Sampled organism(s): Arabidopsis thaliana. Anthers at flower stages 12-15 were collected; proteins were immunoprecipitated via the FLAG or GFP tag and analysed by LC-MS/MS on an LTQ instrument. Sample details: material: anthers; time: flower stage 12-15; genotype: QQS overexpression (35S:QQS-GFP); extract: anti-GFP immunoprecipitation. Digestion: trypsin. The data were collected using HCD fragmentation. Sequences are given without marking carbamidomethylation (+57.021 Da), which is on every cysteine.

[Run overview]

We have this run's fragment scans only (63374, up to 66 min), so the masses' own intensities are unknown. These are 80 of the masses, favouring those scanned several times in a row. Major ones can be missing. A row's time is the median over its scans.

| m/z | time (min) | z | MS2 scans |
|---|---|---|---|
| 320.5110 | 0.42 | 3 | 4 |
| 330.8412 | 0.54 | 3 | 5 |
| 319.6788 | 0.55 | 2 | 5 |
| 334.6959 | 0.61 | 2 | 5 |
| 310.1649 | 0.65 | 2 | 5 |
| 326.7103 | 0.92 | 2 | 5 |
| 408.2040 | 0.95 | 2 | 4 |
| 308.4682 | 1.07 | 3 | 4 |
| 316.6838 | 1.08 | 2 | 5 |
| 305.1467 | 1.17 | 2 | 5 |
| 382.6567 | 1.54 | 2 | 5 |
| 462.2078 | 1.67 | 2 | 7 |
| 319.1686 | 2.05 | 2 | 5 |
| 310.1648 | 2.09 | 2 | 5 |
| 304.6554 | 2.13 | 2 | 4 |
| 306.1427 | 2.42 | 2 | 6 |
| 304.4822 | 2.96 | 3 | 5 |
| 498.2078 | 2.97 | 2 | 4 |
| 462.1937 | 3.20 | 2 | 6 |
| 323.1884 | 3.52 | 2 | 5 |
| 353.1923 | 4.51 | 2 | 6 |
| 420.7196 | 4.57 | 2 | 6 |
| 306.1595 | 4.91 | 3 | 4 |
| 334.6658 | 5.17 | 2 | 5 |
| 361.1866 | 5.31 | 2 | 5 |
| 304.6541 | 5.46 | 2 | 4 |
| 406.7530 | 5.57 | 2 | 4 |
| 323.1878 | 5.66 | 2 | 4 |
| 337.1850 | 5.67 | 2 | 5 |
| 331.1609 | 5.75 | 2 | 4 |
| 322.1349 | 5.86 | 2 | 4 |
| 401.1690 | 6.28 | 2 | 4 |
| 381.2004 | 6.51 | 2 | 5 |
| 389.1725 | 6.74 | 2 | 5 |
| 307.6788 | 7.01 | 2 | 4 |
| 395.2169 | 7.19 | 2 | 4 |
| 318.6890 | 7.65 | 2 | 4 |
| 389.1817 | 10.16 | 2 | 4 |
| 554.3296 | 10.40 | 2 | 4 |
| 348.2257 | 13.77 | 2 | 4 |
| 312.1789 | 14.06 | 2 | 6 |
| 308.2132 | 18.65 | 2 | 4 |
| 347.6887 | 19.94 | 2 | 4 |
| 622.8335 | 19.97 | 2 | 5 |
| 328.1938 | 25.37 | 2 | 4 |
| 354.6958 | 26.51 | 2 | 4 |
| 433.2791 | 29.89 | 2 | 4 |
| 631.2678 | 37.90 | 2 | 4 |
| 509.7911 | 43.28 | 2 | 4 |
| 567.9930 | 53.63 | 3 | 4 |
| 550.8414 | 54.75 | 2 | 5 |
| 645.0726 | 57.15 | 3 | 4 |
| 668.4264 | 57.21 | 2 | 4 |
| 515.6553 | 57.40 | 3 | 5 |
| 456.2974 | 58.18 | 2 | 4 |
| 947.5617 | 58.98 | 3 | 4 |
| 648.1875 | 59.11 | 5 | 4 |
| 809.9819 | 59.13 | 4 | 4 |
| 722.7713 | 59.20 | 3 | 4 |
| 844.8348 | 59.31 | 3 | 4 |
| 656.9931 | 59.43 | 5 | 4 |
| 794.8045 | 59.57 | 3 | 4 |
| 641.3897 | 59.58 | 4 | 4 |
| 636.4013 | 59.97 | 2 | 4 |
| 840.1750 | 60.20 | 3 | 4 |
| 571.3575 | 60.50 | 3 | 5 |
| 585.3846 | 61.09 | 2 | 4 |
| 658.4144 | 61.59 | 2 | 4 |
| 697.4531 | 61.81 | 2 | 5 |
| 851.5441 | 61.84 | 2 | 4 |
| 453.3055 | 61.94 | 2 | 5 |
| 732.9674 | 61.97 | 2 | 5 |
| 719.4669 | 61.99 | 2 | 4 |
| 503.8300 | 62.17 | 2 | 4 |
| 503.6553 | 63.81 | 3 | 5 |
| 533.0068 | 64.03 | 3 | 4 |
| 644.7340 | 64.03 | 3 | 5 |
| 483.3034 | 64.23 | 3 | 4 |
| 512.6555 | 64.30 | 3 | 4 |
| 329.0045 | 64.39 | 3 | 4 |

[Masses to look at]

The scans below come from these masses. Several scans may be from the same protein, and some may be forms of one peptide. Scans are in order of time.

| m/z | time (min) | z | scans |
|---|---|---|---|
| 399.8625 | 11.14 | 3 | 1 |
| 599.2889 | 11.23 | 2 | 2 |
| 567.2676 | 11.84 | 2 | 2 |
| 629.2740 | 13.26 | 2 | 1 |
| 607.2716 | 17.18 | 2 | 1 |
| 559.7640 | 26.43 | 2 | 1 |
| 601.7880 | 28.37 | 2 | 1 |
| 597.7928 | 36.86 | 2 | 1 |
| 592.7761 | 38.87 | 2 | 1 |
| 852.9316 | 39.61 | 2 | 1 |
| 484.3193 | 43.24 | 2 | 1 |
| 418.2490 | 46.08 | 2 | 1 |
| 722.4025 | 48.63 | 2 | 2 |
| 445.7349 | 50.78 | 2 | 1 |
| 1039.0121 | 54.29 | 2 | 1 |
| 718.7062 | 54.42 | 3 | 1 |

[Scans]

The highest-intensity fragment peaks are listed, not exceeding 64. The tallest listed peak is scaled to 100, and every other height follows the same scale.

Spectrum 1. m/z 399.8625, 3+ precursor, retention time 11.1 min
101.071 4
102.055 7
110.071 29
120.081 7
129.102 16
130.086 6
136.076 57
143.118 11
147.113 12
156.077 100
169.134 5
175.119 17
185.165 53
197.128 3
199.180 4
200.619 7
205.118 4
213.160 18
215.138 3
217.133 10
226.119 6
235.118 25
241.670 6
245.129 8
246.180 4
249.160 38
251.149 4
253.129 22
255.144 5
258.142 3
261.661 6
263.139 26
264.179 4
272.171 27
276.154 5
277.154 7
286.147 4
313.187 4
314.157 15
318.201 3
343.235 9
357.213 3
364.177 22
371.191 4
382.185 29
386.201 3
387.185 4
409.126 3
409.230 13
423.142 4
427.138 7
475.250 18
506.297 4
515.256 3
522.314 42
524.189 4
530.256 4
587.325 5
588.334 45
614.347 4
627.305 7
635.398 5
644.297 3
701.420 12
Proposed peptides:
1) EHCPPAYPVK [near certain, 99%]
Peak identities: 136.076 is Y immonium | 110.071 is H immonium | 129.102 is y1-H2O | 147.113 is y1 | 343.235 is y3 | 427.138 is b3 | 102.055 is a1 | 130.086 is y1-NH3 | 506.297 is y4 | 246.180 is y2 | 524.189 is b4 | 409.126 is b3-H2O

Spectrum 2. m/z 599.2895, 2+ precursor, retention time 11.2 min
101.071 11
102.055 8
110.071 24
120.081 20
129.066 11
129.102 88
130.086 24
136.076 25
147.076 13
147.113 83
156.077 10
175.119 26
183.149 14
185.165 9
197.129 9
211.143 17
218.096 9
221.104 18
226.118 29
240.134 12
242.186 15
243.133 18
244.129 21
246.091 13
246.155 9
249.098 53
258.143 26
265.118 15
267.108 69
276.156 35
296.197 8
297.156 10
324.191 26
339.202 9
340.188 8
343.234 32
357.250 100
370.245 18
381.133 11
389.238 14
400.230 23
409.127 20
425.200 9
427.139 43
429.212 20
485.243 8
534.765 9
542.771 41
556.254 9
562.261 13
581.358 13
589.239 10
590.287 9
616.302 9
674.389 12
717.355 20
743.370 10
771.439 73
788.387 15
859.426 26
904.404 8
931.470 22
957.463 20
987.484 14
Same neutral mass as scan 1, in a different charge state and at about the same time. Shared peaks include scan 1's b3, y1 and y3.
Proposed peptides:
1) EHCPPAYPVK [near certain, 99%]
Peak identities: 129.102 is y1-H2O | 147.113 is y1 | 771.439 is y7 | 267.108 is b2 | 249.098 is b2-H2O | 427.139 is b3 | 343.234 is y3 | 136.076 is Y immonium | 110.071 is H immonium | 130.086 is y1-NH3 | 931.470 is y8 | 429.212 is int. PPAY | 409.127 is b3-H2O | 674.389 is y6 | 534.765 is y9 2+ | 590.287 is parent-H2O 2+ | 102.055 is a1

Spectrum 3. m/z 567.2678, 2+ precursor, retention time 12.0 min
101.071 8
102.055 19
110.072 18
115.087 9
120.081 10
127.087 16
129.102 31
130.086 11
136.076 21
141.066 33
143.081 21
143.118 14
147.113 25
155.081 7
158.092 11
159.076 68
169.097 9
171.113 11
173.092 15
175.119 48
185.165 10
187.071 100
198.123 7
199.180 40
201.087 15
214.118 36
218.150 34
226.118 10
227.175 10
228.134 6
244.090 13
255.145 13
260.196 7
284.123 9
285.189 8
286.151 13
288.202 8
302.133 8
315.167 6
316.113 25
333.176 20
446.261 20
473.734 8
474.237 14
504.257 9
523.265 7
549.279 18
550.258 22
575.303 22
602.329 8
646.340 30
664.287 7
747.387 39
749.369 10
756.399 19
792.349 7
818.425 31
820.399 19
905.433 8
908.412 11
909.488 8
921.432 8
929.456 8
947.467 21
Proposed peptides:
1) GEEATAELDAK [near certain, 99%]
Peak identities: 187.071 is b2 | 159.076 is a2 | 747.387 is y7 | 218.150 is y2 | 129.102 is y1-H2O | 818.425 is y8 | 646.340 is y6 | 147.113 is y1 | 316.113 is b3 | 575.303 is y5 | 947.467 is y9 | 446.261 is y4 | 333.176 is y3 | 102.055 is E immonium | 173.092 is int. AT | 201.087 is int. EA | 474.237 is y9 2+ | 130.086 is y1-NH3 | 284.123 is int. EAT-H2O | 929.456 is y9-H2O | 302.133 is int. EAT | 155.081 is int. AT-H2O | 315.167 is y3-H2O

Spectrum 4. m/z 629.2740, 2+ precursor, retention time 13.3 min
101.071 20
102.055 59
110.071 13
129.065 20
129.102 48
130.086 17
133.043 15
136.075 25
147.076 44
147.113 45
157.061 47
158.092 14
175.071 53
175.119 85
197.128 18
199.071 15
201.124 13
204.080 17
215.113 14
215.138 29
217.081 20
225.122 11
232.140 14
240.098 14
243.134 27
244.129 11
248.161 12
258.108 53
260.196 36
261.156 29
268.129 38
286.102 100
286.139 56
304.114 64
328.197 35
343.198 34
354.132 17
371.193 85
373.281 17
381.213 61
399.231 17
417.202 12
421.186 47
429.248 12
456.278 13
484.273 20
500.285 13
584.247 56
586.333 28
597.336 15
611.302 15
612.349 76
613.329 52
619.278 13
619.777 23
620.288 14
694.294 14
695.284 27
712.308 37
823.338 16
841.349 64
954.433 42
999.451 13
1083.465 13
Proposed peptides:
1) SSELEQYCNK [near certain, 99%]
Peak identities: 286.102 is b3-H2O | 371.193 is int. LEQ | 841.349 is y6 | 304.114 is b3 | 102.055 is E immonium | 584.247 is y4 | 175.071 is b2 | 129.102 is y1-H2O | 157.061 is b2-H2O | 421.186 is y3 | 147.113 is y1 | 147.076 is a2 | 954.433 is y7 | 712.308 is y5 | 261.156 is y2 | 695.284 is y5-NH3 | 136.075 is Y immonium | 101.071 is Q immonium | 130.086 is y1-NH3 | 823.338 is y6-H2O | 133.043 is C(cam) immonium | 417.202 is b4 | 244.129 is y2-NH3

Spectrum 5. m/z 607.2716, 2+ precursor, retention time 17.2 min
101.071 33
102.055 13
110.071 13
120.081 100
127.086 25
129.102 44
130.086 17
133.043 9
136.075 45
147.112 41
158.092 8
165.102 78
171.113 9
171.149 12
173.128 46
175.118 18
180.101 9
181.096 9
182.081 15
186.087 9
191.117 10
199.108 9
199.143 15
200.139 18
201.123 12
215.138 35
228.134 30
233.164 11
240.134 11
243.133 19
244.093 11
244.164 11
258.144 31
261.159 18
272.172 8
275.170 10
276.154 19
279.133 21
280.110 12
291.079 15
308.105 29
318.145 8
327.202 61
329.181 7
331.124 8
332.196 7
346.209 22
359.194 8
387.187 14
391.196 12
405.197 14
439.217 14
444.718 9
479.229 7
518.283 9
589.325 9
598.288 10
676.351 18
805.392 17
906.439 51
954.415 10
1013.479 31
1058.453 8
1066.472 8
Proposed peptides:
1) FCTESAIEEK [near certain, 99%]
Peak identities: 120.081 is F immonium | 906.439 is y8 | 129.102 is y1-H2O | 147.112 is y1 | 258.144 is y2-H2O | 308.105 is b2 | 276.154 is y2 | 676.351 is y6 | 130.086 is y1-NH3 | 805.392 is y7 | 387.187 is y3-H2O | 405.197 is y3 | 102.055 is E immonium | 280.110 is a2 | 444.718 is y8-H2O 2+ | 589.325 is y5 | 133.043 is C(cam) immonium | 518.283 is y4 | 1066.472 is y9

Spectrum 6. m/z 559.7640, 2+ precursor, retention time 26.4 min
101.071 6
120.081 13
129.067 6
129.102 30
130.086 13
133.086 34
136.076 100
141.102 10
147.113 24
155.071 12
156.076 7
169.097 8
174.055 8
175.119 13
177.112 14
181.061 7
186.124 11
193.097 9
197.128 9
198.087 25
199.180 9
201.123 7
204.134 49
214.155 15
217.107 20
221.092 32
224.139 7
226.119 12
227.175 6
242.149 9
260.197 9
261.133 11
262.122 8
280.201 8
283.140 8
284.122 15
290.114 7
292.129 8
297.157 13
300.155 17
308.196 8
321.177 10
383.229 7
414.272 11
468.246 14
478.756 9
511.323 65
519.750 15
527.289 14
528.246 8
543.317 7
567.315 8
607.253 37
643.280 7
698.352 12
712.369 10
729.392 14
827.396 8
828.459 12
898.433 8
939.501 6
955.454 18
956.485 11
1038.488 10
Proposed peptides:
1) YGAEMVFSSK [near certain, 99%]
Peak identities: 136.076 is Y immonium | 221.092 is b2 | 129.102 is y1-H2O | 147.113 is y1 | 955.454 is y9 | 468.246 is y4 | 130.086 is y1-NH3 | 120.081 is F immonium | 698.352 is y6 | 321.177 is y3 | 193.097 is a2 | 292.129 is b3 | 567.315 is y5 | 898.433 is y8 | 827.396 is y7

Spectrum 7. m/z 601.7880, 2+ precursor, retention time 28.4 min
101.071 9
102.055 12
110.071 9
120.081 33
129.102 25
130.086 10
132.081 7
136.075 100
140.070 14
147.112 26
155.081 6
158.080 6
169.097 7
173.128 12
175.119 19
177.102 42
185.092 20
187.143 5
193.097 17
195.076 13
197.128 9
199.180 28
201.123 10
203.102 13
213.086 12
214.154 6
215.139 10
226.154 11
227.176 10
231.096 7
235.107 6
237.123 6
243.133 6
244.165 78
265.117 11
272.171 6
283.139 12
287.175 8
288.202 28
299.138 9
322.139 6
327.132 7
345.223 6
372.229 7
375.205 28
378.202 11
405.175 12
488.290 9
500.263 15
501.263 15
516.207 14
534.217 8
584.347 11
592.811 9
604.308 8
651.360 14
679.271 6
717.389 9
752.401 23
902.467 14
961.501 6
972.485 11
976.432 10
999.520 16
Proposed peptides:
1) ETGYTYIMPK [very likely, 90%]
Peak identities: 136.075 is Y immonium | 244.165 is y2 | 375.205 is y3 | 147.112 is y1 | 129.102 is y1-H2O | 752.401 is y6 | 203.102 is a2 | 102.055 is a1 | 213.086 is b2-H2O | 378.202 is int. TYI | 972.485 is y8 | 226.154 is y2-H2O | 130.086 is y1-NH3 | 488.290 is y4 | 534.217 is b5-H2O | 231.096 is b2 | 322.139 is int. TGY

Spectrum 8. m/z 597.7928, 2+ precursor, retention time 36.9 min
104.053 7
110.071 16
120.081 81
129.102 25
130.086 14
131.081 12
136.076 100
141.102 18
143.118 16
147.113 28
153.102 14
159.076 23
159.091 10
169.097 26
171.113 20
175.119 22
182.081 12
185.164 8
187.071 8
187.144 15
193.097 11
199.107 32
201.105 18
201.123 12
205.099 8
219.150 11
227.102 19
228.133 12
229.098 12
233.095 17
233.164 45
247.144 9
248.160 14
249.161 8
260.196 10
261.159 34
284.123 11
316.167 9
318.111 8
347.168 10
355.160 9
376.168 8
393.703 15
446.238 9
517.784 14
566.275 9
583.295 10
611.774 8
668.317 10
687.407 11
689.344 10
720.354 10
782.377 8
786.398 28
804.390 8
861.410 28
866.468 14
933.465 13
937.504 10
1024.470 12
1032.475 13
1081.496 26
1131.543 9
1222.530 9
Proposed peptides:
1) LGYGNWDELK [near certain, 99%]
Peak identities: 136.076 is Y immonium | 147.113 is y1 | 861.410 is y7 | 1081.496 is y9 | 129.102 is y1-H2O | 171.113 is b2 | 143.118 is a2 | 130.086 is y1-NH3 | 153.102 is b2-H2O | 1024.470 is y8 | 260.196 is y2 | 159.091 is W immonium | 316.167 is b3-H2O | 804.390 is y6

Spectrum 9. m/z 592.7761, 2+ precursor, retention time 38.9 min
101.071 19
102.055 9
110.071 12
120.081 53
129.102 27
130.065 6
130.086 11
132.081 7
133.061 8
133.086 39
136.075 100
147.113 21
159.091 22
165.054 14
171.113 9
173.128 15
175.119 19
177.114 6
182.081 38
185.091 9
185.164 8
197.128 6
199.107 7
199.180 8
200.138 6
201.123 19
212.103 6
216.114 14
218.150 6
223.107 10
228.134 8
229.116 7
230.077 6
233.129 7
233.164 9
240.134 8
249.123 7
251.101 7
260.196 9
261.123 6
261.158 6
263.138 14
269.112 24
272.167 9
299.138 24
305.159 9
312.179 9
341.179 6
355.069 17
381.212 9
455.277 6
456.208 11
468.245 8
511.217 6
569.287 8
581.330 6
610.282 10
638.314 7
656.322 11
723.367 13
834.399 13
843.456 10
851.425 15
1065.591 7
Proposed peptides:
1) DPSGVLSPYSY [near certain, 99%]
Peak identities: 136.075 is Y immonium | 182.081 is y1 | 269.112 is y2 | 456.208 is b5 | 656.322 is b7 | 185.091 is a2 | 569.287 is b6 | 638.314 is b7-H2O | 251.101 is y2-H2O | 341.179 is int. PSGV | 511.217 is y4-H2O

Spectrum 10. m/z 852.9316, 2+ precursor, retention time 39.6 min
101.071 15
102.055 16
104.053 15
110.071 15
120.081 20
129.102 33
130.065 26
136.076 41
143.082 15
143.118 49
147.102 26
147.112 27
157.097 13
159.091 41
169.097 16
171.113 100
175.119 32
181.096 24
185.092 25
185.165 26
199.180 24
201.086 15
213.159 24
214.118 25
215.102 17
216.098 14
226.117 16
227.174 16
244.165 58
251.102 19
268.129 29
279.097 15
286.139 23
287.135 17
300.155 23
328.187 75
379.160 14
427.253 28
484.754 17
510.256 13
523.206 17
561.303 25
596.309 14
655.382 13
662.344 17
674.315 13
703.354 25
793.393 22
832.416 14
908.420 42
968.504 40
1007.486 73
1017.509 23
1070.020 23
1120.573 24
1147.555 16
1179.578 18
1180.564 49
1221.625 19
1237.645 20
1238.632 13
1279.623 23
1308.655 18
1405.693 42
Proposed peptides:
1) VAEPSTIVDMTGPYPK [near certain, 99%]
Peak identities: 171.113 is b2 | 328.187 is int. IVD | 1007.486 is y9 | 244.165 is y2 | 143.118 is a2 | 1405.693 is y13 | 908.420 is y8 | 136.076 is Y immonium | 129.102 is y1-H2O | 268.129 is int. PST-H2O | 147.112 is y1 | 561.303 is y5 | 703.354 is y13 2+ | 1120.573 is y10 | 300.155 is b3 | 286.139 is int. PST | 793.393 is y7 | 1221.625 is y11 | 1308.655 is y12 | 662.344 is y6 | 102.055 is E immonium | 104.053 is M immonium

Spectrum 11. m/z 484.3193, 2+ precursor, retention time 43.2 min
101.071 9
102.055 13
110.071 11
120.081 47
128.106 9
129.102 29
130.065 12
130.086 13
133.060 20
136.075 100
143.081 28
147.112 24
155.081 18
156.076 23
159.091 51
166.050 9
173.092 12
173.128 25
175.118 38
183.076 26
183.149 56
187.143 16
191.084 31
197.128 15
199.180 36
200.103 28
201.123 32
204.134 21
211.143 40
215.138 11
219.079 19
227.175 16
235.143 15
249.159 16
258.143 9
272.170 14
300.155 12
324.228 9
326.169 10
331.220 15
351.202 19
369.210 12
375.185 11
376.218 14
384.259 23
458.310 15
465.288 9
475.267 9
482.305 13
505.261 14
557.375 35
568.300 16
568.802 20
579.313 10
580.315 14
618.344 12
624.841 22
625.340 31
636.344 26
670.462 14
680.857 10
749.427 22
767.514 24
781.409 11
Proposed peptides:
1) VTPLVILGR [near certain, 99%]
Peak identities: 175.118 is y1 | 557.375 is y5 | 201.123 is b2 | 173.128 is a2 | 767.514 is y7 | 384.259 is y7 2+ | 458.310 is y4 | 670.462 is y6

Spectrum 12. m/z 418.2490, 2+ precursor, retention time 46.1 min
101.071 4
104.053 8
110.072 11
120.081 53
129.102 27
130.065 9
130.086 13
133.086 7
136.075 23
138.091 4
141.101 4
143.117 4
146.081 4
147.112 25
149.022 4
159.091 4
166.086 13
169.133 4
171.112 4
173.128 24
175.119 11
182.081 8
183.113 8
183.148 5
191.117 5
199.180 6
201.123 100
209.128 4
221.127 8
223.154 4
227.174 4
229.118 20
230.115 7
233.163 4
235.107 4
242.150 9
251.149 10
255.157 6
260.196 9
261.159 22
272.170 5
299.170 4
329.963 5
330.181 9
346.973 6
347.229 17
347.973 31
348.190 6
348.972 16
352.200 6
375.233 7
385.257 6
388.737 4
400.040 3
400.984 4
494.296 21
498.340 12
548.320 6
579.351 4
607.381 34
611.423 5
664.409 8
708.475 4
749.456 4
Proposed peptides:
1) DLLFSLK [near certain, 98%]
Peak identities: 201.123 is a2 | 120.081 is F immonium | 607.381 is y5 | 129.102 is y1-H2O | 147.112 is y1 | 494.296 is y4 | 229.118 is b2 | 347.229 is y3 | 130.086 is y1-NH3 | 260.196 is y2 | 330.181 is int. LFS-H2O | 348.190 is int. LFS

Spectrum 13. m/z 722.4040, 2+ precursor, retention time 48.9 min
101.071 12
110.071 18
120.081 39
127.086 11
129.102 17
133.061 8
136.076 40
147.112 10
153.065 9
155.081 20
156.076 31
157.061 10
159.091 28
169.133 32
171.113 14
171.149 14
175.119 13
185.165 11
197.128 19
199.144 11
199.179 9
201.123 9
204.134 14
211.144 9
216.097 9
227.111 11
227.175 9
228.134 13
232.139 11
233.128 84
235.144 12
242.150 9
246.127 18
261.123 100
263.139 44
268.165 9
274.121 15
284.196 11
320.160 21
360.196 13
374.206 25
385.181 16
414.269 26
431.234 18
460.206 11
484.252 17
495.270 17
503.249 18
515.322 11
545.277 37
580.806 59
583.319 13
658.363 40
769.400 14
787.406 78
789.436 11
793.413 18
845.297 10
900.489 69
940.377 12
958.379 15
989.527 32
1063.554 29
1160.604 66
Proposed peptides:
1) LGIPYIELNAQGR [near certain, 99%]
Peak identities: 787.406 is y7 | 900.489 is y8 | 1160.604 is y10 | 580.806 is y10 2+ | 658.363 is y6 | 136.076 is Y immonium | 545.277 is y5 | 1063.554 is y9 | 374.206 is int. IPY | 431.234 is y4 | 503.249 is int. PYIE | 769.400 is y7-H2O | 171.113 is b2 | 175.119 is y1 | 360.196 is y3 | 101.071 is Q immonium | 232.139 is y2 | 284.196 is b3 | 268.165 is int. GIP

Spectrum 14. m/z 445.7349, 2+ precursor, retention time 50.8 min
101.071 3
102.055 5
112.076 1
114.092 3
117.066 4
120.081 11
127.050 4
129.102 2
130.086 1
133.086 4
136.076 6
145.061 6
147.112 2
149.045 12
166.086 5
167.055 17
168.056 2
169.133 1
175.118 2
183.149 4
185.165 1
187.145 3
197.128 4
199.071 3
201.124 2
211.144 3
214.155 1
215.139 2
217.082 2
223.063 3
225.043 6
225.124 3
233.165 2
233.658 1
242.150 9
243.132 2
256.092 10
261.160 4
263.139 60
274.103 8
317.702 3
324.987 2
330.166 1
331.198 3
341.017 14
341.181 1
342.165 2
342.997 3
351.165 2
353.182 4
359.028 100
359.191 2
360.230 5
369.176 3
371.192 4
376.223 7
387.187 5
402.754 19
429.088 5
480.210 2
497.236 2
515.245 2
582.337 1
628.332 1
Proposed peptides:
1) GSELQLPF [near certain, 99%]
Peak identities: 263.139 is y2 | 120.081 is F immonium | 256.092 is b3-H2O | 274.103 is b3 | 376.223 is y3 | 145.061 is b2 | 387.187 is b4 | 166.086 is y1 | 102.055 is E immonium | 117.066 is a2 | 353.182 is int. ELQ-H2O | 127.050 is b2-H2O | 371.192 is int. ELQ | 369.176 is b4-H2O | 101.071 is Q immonium | 497.236 is b5-H2O | 515.245 is b5 | 359.191 is a4 | 628.332 is b6 | 330.166 is int. SEL

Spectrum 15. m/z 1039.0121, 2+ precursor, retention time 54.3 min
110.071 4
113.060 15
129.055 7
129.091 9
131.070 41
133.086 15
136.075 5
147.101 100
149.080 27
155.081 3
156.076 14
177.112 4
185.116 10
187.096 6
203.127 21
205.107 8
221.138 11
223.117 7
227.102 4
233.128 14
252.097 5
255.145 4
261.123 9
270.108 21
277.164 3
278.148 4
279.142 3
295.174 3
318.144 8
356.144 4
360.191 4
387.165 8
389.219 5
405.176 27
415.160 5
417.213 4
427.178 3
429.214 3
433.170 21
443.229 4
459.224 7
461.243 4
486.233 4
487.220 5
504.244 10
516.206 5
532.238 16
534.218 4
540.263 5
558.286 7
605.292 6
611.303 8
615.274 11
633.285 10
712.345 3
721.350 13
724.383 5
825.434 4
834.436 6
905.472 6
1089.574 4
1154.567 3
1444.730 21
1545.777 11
Proposed peptides:
1) DGPYVTPEEALAIYTTTVH [near certain, 99%]
Peak identities: 405.176 is a4 | 1444.730 is y13 | 270.108 is b3 | 433.170 is b4 | 532.238 is b5 | 156.076 is y1 | 721.350 is y6 | 615.274 is b6-H2O | 1545.777 is y14 | 633.285 is b6 | 504.244 is a5 | 318.144 is int. GPY | 611.303 is int. PEEALA | 558.286 is y5 | 905.472 is y8 | 605.292 is a6 | 834.436 is y7 | 136.075 is Y immonium | 415.160 is b4-H2O | 540.263 is int. PEEAL | 252.097 is b3-H2O | 360.191 is int. PYV | 110.071 is H immonium | 356.144 is int. PEE | 417.213 is int. GPYV | 255.145 is y2 | 427.178 is int. PEEA

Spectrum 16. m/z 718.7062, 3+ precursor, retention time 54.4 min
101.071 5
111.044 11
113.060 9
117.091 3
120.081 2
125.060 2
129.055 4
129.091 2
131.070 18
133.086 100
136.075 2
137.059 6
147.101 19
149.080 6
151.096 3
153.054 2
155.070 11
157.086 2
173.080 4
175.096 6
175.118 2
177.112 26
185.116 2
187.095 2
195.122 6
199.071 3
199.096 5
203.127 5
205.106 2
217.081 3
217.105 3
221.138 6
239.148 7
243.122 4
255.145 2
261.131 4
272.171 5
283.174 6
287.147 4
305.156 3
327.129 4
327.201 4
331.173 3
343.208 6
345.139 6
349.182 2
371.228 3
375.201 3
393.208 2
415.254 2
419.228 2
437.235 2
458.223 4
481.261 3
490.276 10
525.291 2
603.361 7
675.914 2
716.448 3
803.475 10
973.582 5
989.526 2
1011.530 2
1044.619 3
Proposed peptides:
1) DTQLYTDTTAAGISLLFAPR [near certain, 99%]
Peak identities: 490.276 is y4 | 803.475 is y7 | 603.361 is y5 | 343.208 is y3 | 345.139 is b3 | 973.582 is y9 | 101.071 is Q immonium | 272.171 is y2 | 327.129 is b3-H2O | 458.223 is b4 | 199.071 is b2-H2O | 716.448 is y6 | 217.081 is b2 | 1044.619 is y10 | 120.081 is F immonium | 175.118 is y1 | 136.075 is Y immonium | 255.145 is y2-NH3 | 1011.530 is y19-NH3 2+

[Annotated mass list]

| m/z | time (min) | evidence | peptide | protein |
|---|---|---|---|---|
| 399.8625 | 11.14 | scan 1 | EHCPPAYPVK | PRP8A (or a close relative) |
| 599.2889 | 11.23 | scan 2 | EHCPPAYPVK | PRP8A (or a close relative) |
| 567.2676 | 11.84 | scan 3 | GEEATAELDAK | CHR11 (or a close relative) |
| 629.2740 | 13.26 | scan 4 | SSELEQYCNK | CAD4 |
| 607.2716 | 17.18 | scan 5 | FCTESAIEEK | CHR11 |
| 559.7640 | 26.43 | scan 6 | YGAEMVFSSK | CHR11 (or a close relative) |
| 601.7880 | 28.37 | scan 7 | ETGYTYIMPK | PRP8A (or a close relative) |
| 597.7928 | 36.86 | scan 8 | LGYGNWDELK | CHR11 (or a close relative) |
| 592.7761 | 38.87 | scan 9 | DPSGVLSPYSY | CAD4 |
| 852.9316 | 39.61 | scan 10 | VAEPSTIVDMTGPYPK | Threonylcarbamoyl-AMP synthase (A0A1I9LM38) |
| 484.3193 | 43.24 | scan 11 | VTPLVILGR | CAD4 |
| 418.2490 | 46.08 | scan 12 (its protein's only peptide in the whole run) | DLLFSLK | LSMT-L (rests on one peptide) |
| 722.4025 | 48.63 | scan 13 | LGIPYIELNAQGR | EMB2765 (A0A178VV92) |
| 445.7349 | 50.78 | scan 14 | GSELQLPF | PRP8A (or a close relative) |
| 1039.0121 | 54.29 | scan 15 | DGPYVTPEEALAIYTTTVH | PRP8A |
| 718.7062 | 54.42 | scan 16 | DTQLYTDTTAAGISLLFAPR | PRP8A |

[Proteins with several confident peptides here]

- Scans 1, 2, 7, 14, 15 and 16: 5 peptides of Pre-mRNA-processing-splicing factor 8A (PRP8A, Q9SSD2). These scans cover residues 413-432, 456-465, 820-838, 1910-1917 and 2123-2132 of its 2359 residues. 3 of the peptides could also come from a close relative.
- Scans 3, 5, 6 and 8: 4 peptides of ISWI chromatin-remodeling complex ATPase CHR11 (CHR11, Q8RWY3). These scans cover residues 614-623, 661-670, 686-696 and 962-971 of its 1056 residues. 3 of the peptides could also come from a close relative.
- Scans 4, 9 and 11: 3 peptides of Cinnamyl alcohol dehydrogenase 4 (CAD4, P48523). These scans cover residues 18-28, 108-117 and 285-293 of its 365 residues.